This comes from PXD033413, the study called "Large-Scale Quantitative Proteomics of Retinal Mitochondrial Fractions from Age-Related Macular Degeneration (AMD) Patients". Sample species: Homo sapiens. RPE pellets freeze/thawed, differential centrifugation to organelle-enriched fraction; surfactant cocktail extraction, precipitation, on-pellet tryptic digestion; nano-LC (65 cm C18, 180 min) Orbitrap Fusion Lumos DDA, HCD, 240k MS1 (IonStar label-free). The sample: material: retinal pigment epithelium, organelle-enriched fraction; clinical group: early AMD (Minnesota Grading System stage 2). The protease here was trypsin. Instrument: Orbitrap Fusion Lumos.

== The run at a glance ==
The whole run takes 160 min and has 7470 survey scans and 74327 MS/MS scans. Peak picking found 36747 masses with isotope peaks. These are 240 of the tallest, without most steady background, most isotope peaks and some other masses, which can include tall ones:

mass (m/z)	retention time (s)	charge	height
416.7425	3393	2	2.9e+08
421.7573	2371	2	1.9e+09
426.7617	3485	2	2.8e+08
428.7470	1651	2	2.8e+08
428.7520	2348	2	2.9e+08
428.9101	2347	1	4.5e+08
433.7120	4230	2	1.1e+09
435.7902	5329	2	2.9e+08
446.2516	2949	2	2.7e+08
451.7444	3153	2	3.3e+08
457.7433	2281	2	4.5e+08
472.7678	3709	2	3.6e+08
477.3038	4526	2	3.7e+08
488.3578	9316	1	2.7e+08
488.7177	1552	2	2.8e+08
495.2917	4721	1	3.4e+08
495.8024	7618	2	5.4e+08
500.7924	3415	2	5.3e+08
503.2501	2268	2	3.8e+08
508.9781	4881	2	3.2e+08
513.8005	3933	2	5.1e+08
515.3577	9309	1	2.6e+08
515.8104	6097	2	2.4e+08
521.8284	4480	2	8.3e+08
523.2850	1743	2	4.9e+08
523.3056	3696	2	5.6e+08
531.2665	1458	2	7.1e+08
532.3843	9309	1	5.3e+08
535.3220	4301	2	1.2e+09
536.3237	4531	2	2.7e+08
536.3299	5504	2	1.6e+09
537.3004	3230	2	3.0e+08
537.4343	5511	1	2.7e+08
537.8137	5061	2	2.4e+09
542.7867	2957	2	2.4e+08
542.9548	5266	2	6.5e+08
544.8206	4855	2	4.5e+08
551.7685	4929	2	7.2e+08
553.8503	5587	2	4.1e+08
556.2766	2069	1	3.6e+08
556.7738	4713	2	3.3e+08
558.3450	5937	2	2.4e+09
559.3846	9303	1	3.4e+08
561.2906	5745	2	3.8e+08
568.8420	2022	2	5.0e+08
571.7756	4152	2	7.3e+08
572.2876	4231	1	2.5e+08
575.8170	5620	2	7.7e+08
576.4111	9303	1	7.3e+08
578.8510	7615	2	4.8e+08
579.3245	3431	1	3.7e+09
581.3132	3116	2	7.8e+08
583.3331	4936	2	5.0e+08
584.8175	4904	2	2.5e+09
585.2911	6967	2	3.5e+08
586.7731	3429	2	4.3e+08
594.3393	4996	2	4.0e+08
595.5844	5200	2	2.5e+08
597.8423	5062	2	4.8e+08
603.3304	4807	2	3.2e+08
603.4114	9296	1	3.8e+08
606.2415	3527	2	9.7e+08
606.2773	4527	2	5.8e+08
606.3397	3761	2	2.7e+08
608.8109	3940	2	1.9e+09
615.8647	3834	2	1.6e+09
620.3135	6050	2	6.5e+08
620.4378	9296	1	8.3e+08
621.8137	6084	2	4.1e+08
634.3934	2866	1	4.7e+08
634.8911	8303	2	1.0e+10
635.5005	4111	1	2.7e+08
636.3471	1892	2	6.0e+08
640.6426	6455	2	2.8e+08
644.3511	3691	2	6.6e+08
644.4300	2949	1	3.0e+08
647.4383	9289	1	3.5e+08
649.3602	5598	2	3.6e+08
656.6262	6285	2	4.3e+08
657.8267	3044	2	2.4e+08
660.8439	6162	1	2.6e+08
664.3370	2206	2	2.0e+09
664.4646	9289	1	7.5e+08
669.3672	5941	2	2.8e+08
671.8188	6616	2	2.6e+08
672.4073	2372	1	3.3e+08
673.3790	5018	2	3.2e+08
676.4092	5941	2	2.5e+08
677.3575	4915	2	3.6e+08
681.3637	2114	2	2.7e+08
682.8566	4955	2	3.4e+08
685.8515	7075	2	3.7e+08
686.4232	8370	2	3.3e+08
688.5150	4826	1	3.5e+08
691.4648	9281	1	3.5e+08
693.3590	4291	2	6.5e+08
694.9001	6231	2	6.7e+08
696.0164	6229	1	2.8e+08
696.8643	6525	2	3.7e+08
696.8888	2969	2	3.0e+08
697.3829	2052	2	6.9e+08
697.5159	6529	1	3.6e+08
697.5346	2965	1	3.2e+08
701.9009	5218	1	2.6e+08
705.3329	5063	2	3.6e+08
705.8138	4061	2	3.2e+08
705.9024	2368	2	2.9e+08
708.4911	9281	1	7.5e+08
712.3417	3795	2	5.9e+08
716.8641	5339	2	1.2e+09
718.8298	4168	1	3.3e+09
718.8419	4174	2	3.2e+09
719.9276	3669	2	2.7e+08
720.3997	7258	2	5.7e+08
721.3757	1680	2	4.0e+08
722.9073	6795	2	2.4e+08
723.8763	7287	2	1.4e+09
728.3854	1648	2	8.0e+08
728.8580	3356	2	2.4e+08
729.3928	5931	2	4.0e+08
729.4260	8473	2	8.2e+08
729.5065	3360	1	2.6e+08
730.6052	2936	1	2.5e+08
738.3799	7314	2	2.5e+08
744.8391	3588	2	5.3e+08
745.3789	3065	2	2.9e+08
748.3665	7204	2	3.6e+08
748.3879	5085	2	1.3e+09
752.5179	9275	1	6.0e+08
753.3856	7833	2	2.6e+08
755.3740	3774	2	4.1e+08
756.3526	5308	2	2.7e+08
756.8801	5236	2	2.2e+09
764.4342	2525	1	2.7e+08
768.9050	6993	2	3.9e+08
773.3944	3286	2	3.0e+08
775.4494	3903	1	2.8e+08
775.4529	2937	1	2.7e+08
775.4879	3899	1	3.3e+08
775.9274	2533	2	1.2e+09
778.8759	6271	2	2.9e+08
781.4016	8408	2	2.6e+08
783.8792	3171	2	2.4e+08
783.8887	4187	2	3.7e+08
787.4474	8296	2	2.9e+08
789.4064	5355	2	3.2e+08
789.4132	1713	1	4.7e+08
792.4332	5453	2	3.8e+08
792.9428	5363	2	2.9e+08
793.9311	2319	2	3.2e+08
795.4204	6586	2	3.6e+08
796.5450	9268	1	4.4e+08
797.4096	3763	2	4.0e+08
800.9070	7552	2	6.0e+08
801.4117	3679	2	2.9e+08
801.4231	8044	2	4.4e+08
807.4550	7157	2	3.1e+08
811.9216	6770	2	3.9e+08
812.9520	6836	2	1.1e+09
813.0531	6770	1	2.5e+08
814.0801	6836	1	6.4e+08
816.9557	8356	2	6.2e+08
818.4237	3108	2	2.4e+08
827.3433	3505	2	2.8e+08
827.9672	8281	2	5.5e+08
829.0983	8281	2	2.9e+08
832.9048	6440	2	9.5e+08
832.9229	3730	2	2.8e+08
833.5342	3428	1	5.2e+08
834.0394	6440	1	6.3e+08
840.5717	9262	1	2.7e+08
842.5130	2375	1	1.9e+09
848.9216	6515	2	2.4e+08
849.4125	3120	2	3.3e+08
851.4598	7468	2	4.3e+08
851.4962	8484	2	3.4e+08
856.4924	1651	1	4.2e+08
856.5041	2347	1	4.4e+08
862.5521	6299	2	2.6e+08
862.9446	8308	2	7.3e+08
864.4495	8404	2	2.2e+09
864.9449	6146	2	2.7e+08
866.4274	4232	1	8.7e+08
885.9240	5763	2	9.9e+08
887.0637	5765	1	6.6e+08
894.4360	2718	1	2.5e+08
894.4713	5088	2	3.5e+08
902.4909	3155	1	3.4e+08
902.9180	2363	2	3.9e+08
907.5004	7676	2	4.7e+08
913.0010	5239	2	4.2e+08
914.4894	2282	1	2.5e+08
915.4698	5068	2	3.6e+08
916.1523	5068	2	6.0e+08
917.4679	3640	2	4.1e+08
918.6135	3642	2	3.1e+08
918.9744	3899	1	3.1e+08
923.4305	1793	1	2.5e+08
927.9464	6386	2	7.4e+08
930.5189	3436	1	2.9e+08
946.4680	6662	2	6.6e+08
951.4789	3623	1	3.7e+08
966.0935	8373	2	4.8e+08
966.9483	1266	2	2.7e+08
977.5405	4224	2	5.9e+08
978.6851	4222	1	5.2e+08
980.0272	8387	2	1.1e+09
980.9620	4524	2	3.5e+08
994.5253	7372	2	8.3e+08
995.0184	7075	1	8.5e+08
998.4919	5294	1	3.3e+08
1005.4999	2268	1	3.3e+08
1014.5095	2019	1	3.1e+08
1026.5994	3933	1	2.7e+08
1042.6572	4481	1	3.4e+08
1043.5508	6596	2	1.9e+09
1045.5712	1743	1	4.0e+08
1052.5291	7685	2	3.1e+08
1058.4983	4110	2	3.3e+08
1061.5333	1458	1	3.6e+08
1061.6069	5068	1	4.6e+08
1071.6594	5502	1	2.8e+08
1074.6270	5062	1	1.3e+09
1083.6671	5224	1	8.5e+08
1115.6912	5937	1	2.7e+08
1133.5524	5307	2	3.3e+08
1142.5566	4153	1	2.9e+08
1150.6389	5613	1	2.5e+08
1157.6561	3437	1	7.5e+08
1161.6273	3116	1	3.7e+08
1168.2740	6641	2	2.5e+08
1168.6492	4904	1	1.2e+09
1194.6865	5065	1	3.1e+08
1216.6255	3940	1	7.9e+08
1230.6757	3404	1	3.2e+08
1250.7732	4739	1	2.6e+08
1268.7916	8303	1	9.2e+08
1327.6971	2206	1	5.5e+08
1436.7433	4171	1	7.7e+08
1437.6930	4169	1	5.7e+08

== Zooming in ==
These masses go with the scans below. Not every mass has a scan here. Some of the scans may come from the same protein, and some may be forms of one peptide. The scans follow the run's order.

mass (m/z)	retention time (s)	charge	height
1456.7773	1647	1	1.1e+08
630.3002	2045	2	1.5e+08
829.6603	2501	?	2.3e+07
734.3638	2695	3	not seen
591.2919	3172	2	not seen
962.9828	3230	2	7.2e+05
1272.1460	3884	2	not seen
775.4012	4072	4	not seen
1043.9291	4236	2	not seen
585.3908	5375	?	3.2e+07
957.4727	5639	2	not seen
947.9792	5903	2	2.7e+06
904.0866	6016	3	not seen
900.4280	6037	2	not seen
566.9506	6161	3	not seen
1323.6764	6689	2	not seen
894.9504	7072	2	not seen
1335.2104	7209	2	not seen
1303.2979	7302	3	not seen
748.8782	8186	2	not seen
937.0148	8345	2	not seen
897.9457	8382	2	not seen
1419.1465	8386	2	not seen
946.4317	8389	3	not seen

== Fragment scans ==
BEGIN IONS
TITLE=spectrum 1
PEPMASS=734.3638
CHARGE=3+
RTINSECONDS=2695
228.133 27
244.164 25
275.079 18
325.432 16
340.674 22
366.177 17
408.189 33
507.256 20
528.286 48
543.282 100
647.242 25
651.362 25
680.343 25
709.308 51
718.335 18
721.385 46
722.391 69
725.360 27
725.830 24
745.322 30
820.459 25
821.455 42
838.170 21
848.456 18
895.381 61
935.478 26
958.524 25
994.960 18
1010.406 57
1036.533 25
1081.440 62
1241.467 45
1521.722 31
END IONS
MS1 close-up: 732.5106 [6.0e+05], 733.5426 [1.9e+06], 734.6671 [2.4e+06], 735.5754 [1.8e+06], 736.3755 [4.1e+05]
Peaks accounted for:
- 543.28: y5
- 680.34: y6
- 340.67: y6^2
- 994.96: y17^2
- 1521.72: b13
Best hit: LVSSLREEDEYSIHPPSSR
Reliability: toss-up, 60%
Not ruled out: none found
From: Peroxisome assembly protein 12 (PEX12, O00623), if the peptide is right

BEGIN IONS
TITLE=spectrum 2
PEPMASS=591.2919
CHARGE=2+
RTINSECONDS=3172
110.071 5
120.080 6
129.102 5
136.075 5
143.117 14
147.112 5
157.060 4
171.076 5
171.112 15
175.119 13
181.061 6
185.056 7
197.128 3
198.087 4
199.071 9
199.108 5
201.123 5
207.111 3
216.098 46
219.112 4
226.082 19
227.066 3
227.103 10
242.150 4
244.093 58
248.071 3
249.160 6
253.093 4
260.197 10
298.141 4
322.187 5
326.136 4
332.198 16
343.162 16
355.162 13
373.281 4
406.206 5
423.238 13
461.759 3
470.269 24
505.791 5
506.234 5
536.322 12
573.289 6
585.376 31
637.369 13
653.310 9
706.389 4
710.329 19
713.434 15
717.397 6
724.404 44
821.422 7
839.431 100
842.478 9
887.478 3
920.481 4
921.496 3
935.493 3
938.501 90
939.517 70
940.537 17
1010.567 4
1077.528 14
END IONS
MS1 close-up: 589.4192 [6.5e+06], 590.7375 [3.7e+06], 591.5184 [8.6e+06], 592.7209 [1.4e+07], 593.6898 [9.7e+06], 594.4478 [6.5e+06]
Peaks accounted for:
- 175.12: y1
- 322.19: y2
- 423.24: y3
- 536.32: y4
- 637.37: y5
- 724.40: y6
- 839.43: y7
- 938.50: y8
- 244.09: b2
- 343.16: b3
- 406.21: y3-17
- 706.39: y6-18
- 821.42: y7-18
- 920.48: y8-18
- 226.08: b2-18
- 227.07: b2-17
- 326.14: b3-17
- 216.10: a2
- 120.08: immonium F
Best hit: NEVDSTLTFR
Reliability: near certain, 99%
Not ruled out: none found
From: Succinate dehydrogenase [ubiquinone] iron-sulfur subunit, mitochondrial (SDHB, P21912)
Probably mixed in: GLAPEQPVTLR, 2+, precursor 590.84. Ions: b2 171.11, b3 242.15, y5 585.38, y6 713.43, y7 842.48, y9 1010.57

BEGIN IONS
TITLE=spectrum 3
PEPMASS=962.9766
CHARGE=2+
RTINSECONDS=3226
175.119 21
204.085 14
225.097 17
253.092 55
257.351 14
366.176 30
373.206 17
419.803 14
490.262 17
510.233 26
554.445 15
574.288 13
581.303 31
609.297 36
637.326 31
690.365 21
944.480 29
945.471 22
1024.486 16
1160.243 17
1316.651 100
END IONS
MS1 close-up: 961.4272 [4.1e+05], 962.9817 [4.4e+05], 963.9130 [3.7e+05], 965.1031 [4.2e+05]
Peaks accounted for:
- 373.21: y3
- 1316.65: y12
- 253.09: b2
- 366.18: b3
- 510.23: b5
- 609.30: b6
- 225.10: a2
- 581.30: a6
Best hit: DHLSGVPTDVTVTETPEK
Reliability: very likely, 90%
Not ruled out: none found
From: Mitochondrial nucleoid-associated protein 1 (MTNAP1, Q9BSJ5)

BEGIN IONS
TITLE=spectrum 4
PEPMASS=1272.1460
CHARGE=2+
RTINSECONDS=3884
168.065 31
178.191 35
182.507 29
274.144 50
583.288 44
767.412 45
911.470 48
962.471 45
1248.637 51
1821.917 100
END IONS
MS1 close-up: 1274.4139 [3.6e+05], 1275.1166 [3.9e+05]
Peaks accounted for:
- 583.29: y5
- 767.41: y7
- 1248.64: y12
- 1821.92: y17
- 911.47: y17^2
Best hit: LTAYTATPEAIYGTSHVAISPSHR
Reliability: toss-up, 60%
Not ruled out: none found
From: Leucine--tRNA ligase, mitochondrial (LARS2, Q15031), if the peptide is right

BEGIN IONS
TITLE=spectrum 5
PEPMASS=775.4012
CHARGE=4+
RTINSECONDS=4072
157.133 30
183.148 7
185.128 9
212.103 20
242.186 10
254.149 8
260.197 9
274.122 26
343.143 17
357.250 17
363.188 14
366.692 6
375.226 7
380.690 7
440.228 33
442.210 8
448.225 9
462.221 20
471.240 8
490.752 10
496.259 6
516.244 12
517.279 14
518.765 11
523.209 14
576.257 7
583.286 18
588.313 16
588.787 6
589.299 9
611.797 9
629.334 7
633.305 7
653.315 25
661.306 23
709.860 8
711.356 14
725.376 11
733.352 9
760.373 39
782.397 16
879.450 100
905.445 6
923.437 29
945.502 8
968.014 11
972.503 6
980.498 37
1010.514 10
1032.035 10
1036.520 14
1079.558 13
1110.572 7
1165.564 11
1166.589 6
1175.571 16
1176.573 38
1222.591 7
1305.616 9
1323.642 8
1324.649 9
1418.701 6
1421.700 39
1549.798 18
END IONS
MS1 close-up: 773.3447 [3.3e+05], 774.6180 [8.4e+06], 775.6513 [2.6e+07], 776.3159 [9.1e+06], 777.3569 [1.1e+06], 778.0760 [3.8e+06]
Peaks accounted for:
- 260.20: y2
- 357.25: y3
- 517.28: y4
- 588.31: y5
- 725.38: y6
- 363.19: y6^2
- 782.40: y7
- 879.45: y8
- 440.23: y8^2
- 980.50: y9
- 490.75: y9^2
- 1079.56: y10
- 1324.65: y12
- 1421.70: y13
- 711.36: y13^2
- 1032.04: y19^2
- 185.13: b2
- 661.31: b6
- 760.37: b7
- 380.69: b7^2
- 923.44: b8
- 462.22: b8^2
- 1036.52: b9
- 518.77: b9^2
- 1165.56: b10
- 583.29: b10^2
- 1222.59: b11
- 611.80: b11^2
- 1323.64: b12
- 1549.80: b14
- 1010.51: b18^2
- 1110.57: b20^2
- 242.19: y2-18
- 254.15: b3-18
- 1305.62: b12-18
- 653.32: b12-18^2
- 1418.70: b13-18
- 709.86: b13-18^2
- 157.13: a2
- 633.31: a6
- 212.10: internal-PN
- 343.14: internal-PNM
- 442.21: internal-PNMV
- 471.24: internal-KPNM
- 523.21: internal-PGHAC(+57.02)
Best hit: ALSDHHVYLEGTLLKPNMVTPGHAC(+57.02)PIK
Reliability: near certain, 99%
Not ruled out: none found
From: Fructose-bisphosphate aldolase C (ALDOC, P09972)

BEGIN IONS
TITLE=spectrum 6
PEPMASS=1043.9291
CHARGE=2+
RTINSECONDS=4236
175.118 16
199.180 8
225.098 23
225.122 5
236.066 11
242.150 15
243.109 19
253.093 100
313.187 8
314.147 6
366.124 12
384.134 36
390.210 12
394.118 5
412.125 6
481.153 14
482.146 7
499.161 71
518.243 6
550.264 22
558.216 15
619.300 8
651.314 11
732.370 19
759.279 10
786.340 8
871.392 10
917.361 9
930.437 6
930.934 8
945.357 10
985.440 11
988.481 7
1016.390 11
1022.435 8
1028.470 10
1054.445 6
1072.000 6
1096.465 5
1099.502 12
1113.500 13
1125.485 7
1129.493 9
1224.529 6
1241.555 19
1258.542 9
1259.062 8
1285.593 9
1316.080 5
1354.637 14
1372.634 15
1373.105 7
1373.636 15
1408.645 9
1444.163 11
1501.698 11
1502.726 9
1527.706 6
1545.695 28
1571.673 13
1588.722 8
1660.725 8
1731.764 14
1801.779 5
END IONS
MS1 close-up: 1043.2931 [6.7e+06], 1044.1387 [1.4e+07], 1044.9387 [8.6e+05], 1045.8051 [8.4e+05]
Peaks accounted for:
- 243.11: y2
- 314.15: y3
- 558.22: y5
- 253.09: b2
- 384.13: b3
- 499.16: b4
- 759.28: b6
- 945.36: b7
- 1016.39: b8
- 1054.45: y9-17
- 1125.49: y10-17
- 1571.67: y13-17
- 786.34: y13-17^2
- 366.12: b3-18
- 481.15: b4-18
- 225.10: a2
- 917.36: a7
- 518.24: internal-PYWA
Best hit: DHMDPYWALENR(+0.98)DEAHS
Reliability: very likely, 90%
Not ruled out: DHMDPYWALEN(+0.98)RDEAHS - long shot, 10%
The doubt is over which residue is modified.
From: Bestrophin-1 (BEST1, O76090)

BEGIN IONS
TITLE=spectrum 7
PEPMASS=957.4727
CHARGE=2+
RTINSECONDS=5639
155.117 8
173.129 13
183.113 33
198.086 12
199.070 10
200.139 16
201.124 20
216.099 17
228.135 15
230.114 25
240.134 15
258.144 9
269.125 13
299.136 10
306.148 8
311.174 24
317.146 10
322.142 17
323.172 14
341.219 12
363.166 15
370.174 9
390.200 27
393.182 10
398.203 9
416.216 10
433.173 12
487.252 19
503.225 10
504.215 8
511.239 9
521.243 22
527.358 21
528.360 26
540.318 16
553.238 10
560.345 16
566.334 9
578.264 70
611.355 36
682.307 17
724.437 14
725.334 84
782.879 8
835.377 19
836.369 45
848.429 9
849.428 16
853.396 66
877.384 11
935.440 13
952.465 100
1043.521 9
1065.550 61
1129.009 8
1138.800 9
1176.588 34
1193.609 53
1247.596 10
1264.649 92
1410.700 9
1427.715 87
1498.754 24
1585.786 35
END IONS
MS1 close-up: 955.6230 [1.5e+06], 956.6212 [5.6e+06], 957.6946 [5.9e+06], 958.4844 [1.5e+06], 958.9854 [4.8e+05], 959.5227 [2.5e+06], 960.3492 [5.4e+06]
Peaks accounted for:
- 390.20: y3
- 521.24: y4
- 578.26: y5
- 725.33: y6
- 853.40: y7
- 952.47: y8
- 1065.55: y9
- 1193.61: y10
- 1264.65: y11
- 1427.72: y12
- 1498.75: y13
- 1585.79: y14
- 201.12: b2
- 416.22: b4
- 487.25: b5
- 849.43: b8
- 258.14: y2-18
- 503.23: y4-18
- 504.22: y4-17
- 835.38: y7-18
- 836.37: y7-17
- 935.44: y8-17
- 1176.59: y10-17
- 1410.70: y12-17
- 848.43: y15-18^2
- 183.11: b2-18
- 311.17: b3-18
- 398.20: b4-18
- 173.13: a2
- 200.14: internal-VQ-28
- 216.10: internal-QS
- 228.14: internal-VQ
- 230.11: internal-TQ
- 299.14: internal-TQS-18
- 306.15: internal-AYA
- 317.15: internal-TQS
- 322.14: internal-SAY
- 341.22: internal-QIV
- 393.18: internal-SAYA
Best hit: VTQSAYAQIVQFGMNEK
Reliability: near certain, 99%
Not ruled out: none found
From: Mitochondrial inner membrane m-AAA protease component AFG3L2 (AFG3L2, Q9Y4W6)

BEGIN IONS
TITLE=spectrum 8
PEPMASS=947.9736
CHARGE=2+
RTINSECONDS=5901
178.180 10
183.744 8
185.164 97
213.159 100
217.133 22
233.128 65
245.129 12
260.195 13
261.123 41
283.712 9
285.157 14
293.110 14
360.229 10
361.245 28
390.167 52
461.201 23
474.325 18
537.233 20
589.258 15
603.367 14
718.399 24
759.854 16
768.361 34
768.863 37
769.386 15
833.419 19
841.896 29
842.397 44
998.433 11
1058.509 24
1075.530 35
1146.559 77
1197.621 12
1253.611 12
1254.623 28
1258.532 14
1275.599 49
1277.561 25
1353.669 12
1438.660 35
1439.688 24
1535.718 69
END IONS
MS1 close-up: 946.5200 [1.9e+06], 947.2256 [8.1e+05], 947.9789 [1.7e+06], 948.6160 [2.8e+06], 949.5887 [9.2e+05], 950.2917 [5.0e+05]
Peaks accounted for:
- 260.20: y2
- 361.25: y3
- 474.33: y4
- 603.37: y5
- 718.40: y6
- 833.42: y7
- 1075.53: y9
- 1146.56: y10
- 1275.60: y11
- 1438.66: y12
- 1535.72: y13
- 768.36: y13^2
- 841.90: y14^2
- 213.16: b2
- 360.23: b3
- 759.85: y13-17^2
- 185.16: a2
- 217.13: internal-FP-28
- 233.13: internal-PY-28
- 245.13: internal-FP
- 261.12: internal-PY
- 293.11: internal-YE
- 390.17: internal-PYE
- 461.20: internal-PYEA
- 537.23: internal-FPYE
- 589.26: internal-PYEAQ
- 768.86: y13^2 isotope
- 842.40: y14^2 isotope
Best hit: VIFPYEAQNDDELTIK
Reliability: near certain, 99%
Not ruled out: none found
From: SH3 domain-containing kinase-binding protein 1 (SH3KBP1, Q96B97)

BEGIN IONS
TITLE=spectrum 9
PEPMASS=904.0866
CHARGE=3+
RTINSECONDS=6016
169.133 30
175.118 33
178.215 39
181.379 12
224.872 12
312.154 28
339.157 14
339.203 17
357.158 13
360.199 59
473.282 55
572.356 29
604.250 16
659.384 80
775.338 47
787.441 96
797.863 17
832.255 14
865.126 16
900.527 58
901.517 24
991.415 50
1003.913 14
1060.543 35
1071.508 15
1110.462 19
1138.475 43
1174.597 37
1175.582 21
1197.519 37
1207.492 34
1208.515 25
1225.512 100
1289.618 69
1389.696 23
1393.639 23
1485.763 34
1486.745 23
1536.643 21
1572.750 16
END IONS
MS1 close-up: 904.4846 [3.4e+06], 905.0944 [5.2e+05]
Peaks accounted for:
- 175.12: y1
- 360.20: y3
- 473.28: y4
- 572.36: y5
- 659.38: y6
- 787.44: y7
- 900.53: y8
- 1060.54: y9
- 1174.60: y10
- 1289.62: y11
- 1485.76: y13
- 1572.75: y14
- 775.34: b6
- 991.42: b8
- 1138.48: b9
- 1225.51: b10
- 1536.64: b13
- 1207.49: b10-18
- 604.25: b10-18^2
- 1197.52: a10
- 312.15: internal-PVD
Best hit: YDRPQDSEFSPVDNC(+57.02)LQSVLGQR
Reliability: near certain, 99%
Not ruled out: none found
From: Striatin-interacting protein 2 (STRIP2, Q9ULQ0)

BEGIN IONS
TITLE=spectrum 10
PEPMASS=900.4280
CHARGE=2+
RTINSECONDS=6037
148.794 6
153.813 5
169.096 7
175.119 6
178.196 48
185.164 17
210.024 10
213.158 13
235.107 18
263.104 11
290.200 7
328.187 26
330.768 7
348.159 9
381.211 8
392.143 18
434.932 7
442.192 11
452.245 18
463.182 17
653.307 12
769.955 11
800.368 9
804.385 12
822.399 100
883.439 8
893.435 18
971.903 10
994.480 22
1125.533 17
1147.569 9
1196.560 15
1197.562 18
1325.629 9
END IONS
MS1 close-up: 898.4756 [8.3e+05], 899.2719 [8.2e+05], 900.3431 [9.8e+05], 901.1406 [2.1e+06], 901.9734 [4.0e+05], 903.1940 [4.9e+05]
Peaks accounted for:
- 381.21: y3
- 452.25: y4
- 822.40: y8
- 893.44: y9
- 994.48: y10
- 1125.53: y11
- 1196.56: y12
- 1325.63: y13
- 213.16: b2
- 328.19: b3
- 804.39: y8-18
- 185.16: a2
- 169.10: internal-AP
- 235.11: internal-FS
- 263.10: internal-DF
- 392.14: internal-DFE
- 442.19: internal-PGSEA
- 463.18: internal-DFEA
- 1197.56: y12 isotope
Best hit: LVDFEAMTAPGSEAFSK
Reliability: near certain, 99%
Not ruled out: none found
From: Tetratricopeptide repeat protein 13 (TTC13, Q8NBP0)

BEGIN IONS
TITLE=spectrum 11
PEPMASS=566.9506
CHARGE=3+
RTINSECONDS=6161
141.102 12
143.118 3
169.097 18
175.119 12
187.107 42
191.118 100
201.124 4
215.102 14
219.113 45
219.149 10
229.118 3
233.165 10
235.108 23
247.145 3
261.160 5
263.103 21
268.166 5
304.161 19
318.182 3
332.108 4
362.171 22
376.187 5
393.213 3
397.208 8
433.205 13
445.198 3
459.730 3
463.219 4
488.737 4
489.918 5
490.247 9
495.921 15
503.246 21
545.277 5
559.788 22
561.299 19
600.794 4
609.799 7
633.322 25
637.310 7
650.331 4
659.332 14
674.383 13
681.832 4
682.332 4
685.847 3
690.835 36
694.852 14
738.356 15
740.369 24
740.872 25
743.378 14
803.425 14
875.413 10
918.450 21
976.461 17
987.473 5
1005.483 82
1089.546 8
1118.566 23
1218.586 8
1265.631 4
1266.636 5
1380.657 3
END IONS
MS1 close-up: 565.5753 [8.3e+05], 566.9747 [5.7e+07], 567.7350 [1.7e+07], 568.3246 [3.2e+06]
Peaks accounted for: none made
Best hit: no confident match
A peptide near this m/z would explain some peaks: DVPAVEITHTFWER, 3+, precursor 567.28. Ions: y1 175.12, b2 215.10, y2 304.16, y4 637.31, y5 738.36, y6 875.41, y7 976.46, y8 1089.55, y9 1218.59

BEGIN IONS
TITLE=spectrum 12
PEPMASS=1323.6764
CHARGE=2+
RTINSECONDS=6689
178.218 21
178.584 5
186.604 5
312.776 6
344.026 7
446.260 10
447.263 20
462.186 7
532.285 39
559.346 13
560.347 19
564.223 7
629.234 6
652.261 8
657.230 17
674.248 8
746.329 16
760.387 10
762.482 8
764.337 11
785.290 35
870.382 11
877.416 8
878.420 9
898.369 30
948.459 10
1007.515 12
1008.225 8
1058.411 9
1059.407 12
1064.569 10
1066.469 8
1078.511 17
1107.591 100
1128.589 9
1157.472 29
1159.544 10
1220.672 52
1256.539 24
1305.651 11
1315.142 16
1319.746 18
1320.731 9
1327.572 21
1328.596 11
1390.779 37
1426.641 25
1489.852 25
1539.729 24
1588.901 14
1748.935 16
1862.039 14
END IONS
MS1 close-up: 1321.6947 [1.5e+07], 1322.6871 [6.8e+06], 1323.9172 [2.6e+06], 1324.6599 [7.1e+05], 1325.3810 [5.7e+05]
Peaks accounted for:
- 1107.59: y10
- 1220.67: y11
- 1390.78: y13
- 447.26: b4
Best hit: FSVLMQMRFDGLLGFPGGFVDRR isolated at M+1
Reliability: toss-up, 55%
Not ruled out: none found
From: Tudor-interacting repair regulator protein (NUDT16L1, Q9BRJ7), if the peptide is right

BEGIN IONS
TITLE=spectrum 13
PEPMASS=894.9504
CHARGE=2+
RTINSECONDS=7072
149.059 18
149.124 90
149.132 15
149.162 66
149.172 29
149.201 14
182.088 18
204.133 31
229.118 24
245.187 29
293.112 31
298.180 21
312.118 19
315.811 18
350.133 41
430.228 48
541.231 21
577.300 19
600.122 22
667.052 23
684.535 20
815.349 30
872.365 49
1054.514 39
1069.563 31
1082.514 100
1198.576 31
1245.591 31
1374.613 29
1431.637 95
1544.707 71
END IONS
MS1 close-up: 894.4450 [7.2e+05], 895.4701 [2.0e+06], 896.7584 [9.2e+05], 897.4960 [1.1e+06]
Peaks accounted for:
- 245.19: y2
- 815.35: b7
- 872.37: b8
- 1082.51: b10
- 1245.59: b11
- 1374.61: b12
- 1431.64: b13
- 1544.71: b14
- 1054.51: a10
- 350.13: internal-YEG
Best hit: RESPESEGPIYEGLIL
Reliability: very likely, 90%
Not ruled out: none found
From: Vacuolar protein sorting-associated protein 35 (VPS35, Q96QK1)

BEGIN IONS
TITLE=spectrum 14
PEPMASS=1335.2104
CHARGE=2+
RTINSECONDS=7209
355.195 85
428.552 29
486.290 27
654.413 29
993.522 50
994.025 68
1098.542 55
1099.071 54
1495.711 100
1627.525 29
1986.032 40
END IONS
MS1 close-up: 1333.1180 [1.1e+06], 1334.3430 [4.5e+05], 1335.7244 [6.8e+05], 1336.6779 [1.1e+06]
Peaks accounted for:
- 654.41: y6
- 1986.03: y18
- 993.52: y18^2
- 486.29: b5
- 355.20: b4-18
- 994.03: y18^2 isotope
Best hit: SLTALPTPPPPVHLDYNSDSPLLPK
Reliability: toss-up, 60%
Not ruled out: none found
From: Peroxisome assembly protein 12 (PEX12, O00623), if the peptide is right

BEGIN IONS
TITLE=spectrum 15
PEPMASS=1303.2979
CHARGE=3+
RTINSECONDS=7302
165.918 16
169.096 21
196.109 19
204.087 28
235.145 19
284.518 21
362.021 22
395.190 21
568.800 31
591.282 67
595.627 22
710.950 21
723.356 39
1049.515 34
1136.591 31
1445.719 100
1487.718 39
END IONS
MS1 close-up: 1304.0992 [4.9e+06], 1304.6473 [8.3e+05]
Peaks accounted for:
- 591.28: y5
- 1445.72: y13
- 723.36: y13^2
- 1487.72: b14
- 169.10: internal-PA
- 395.19: internal-PAPE
Best hit: GC(+57.02)FAC(+57.02)VSKPPALQAPAAPAPEPSASPPMAPTLFPMESK
Reliability: toss-up, 60%
Not ruled out: none found
From: Interferon-induced transmembrane protein 10 (IFITM10, A6NMD0), if the peptide is right

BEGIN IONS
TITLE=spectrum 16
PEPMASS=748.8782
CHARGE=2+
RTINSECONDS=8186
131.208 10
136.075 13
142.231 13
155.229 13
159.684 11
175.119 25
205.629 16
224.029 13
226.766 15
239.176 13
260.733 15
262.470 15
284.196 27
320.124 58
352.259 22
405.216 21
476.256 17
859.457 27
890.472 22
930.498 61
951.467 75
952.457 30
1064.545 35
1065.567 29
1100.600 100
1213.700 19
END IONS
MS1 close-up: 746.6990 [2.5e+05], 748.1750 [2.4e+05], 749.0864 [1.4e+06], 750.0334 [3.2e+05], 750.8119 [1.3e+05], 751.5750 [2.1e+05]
Peaks accounted for:
- 175.12: y1
- 951.47: y9
- 1064.55: y10
- 320.12: b3
- 284.20: internal-GLL
Best hit: FDGLLGFPGGFVDR
Reliability: very likely, 90%
Not ruled out: none found
From: Tudor-interacting repair regulator protein (NUDT16L1, Q9BRJ7)

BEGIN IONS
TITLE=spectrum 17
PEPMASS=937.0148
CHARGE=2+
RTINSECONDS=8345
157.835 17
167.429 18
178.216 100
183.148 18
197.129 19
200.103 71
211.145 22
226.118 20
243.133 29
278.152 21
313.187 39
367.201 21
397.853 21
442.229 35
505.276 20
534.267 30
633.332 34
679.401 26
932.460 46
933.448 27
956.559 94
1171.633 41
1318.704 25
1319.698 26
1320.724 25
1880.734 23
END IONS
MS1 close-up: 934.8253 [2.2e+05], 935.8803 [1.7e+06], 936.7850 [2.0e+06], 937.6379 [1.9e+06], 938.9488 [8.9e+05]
Peaks accounted for:
- 278.15: y2
- 534.27: y5
- 633.33: y6
- 956.56: y9
- 1171.63: y11
- 1318.70: y12
- 200.10: b2
- 313.19: b3
- 442.23: b4
- 226.12: internal-QP
- 243.13: internal-LE
- 1319.70: y12 isotope
Best hit: AQLELFSQPLLVANAMK
Reliability: near certain, 99%
Not ruled out: none found
From: Hyccin 2 (HYCC2, Q8IXS8)

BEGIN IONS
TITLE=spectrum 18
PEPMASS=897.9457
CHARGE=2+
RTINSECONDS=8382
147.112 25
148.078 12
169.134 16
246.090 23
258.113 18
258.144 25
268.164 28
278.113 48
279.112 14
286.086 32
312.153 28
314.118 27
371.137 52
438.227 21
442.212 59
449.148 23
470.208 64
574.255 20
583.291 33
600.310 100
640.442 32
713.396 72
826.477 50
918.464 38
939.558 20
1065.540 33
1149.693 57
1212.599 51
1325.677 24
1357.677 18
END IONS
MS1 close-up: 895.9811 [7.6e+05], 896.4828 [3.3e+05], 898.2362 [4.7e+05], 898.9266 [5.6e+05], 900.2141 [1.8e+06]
Peaks accounted for:
- 147.11: y1
- 438.23: y3
- 918.46: y7
- 1065.54: y8
- 1212.60: y9
- 1325.68: y10
- 314.12: b3
- 371.14: b4
- 470.21: b5
- 583.29: b6
- 1357.68: b12
- 258.14: y2-17
- 442.21: a5
Best hit: C(+39.99)IGGVIFFHETLYQK
Reliability: likely, 70%
Not ruled out: none found
From: Fructose-bisphosphate aldolase C (ALDOC, P09972), if the peptide is right

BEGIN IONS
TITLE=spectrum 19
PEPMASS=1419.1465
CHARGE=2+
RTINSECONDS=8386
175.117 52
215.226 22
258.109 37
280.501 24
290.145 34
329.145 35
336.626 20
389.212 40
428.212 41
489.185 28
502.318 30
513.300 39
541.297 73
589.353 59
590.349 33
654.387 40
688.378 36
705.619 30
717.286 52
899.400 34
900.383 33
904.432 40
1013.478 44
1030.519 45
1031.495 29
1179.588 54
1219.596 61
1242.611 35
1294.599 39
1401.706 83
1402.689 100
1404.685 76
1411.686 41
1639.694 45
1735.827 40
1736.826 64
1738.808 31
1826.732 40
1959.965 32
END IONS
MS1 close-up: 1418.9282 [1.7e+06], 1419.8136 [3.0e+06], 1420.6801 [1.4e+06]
Peaks accounted for:
- 175.12: y1
- 290.15: y2
- 389.21: y3
- 688.38: y5
- 1179.59: y9
- 1294.60: y10
- 1639.69: y13
- 428.21: b4
- 541.30: b5
- 654.39: b6
- 513.30: a5
- 329.15: internal-AEQ
Best hit: VAEQLINPFGEDDDDFETNWIVDR
Reliability: very likely, 90%
Not ruled out: none found
From: Bestrophin-1 (BEST1, O76090)

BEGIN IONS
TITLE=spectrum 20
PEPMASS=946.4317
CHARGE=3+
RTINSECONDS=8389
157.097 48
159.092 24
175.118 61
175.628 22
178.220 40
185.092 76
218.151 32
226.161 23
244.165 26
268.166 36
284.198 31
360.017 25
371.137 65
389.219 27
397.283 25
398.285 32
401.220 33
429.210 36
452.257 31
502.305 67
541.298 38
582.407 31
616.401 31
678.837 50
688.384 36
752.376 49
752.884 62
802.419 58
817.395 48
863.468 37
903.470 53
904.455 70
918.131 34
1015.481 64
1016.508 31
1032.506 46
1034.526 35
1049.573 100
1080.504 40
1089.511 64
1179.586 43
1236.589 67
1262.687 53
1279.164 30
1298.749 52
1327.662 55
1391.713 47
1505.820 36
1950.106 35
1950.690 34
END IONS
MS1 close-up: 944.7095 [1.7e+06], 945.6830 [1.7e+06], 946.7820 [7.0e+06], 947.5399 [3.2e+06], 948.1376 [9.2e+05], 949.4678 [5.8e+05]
The same neutral mass as scan 19, at another charge and at about the same time. The peaks in common include scan 19's b5, y1, y3, y5 and y9.
Peaks accounted for:
- 175.12: y1
- 389.22: y3
- 502.31: y4
- 688.38: y5
- 802.42: y6
- 903.47: y7
- 1032.51: y8
- 1179.59: y9
- 541.30: b5
- 1015.48: y8-17
- 159.09: immonium W
Best hit: VAEQLINPFGEDDDDFETNWIVDR
Reliability: very likely, 90%
Not ruled out: none found
From: Bestrophin-1 (BEST1, O76090)

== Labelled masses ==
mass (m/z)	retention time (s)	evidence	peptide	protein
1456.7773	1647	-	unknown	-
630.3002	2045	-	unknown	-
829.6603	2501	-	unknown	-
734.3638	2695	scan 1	LVSSLREEDEYSIHPPSSR (uncertain)	PEX12, if the peptide is right
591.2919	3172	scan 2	NEVDSTLTFR	SDHB
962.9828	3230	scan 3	DHLSGVPTDVTVTETPEK	MTNAP1
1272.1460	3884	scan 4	LTAYTATPEAIYGTSHVAISPSHR (uncertain)	LARS2, if the peptide is right
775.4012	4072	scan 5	ALSDHHVYLEGTLLKPNMVTPGHAC(+57.02)PIK	ALDOC
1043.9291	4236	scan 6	DHMDPYWALENR(+0.98)DEAHS (site uncertain)	BEST1
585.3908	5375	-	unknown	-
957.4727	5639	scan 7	VTQSAYAQIVQFGMNEK	AFG3L2
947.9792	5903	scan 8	VIFPYEAQNDDELTIK	SH3KBP1
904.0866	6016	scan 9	YDRPQDSEFSPVDNC(+57.02)LQSVLGQR	STRIP2
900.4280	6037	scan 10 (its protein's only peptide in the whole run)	LVDFEAMTAPGSEAFSK	TTC13 (rests on one peptide)
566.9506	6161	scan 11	unknown	-
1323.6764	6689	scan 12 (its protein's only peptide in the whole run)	FSVLMQMRFDGLLGFPGGFVDRR isolated at M+1 (uncertain)	NUDT16L1, if the peptide is right (rests on one peptide)
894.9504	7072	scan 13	RESPESEGPIYEGLIL	VPS35
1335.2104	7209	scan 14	SLTALPTPPPPVHLDYNSDSPLLPK (uncertain)	PEX12, if the peptide is right
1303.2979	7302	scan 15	GC(+57.02)FAC(+57.02)VSKPPALQAPAAPAPEPSASPPMAPTLFPMESK (uncertain)	IFITM10, if the peptide is right
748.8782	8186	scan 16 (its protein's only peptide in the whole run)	FDGLLGFPGGFVDR	NUDT16L1 (rests on one peptide)
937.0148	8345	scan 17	AQLELFSQPLLVANAMK	HYCC2
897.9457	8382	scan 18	C(+39.99)IGGVIFFHETLYQK (uncertain)	ALDOC, if the peptide is right
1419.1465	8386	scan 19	VAEQLINPFGEDDDDFETNWIVDR	BEST1
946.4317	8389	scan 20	VAEQLINPFGEDDDDFETNWIVDR	BEST1

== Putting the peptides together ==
- Scans 6, 19 and 20: 2 peptides of Bestrophin-1 (BEST1, O76090). These scans cover residues 290-313 and 569-585 of its 585 residues.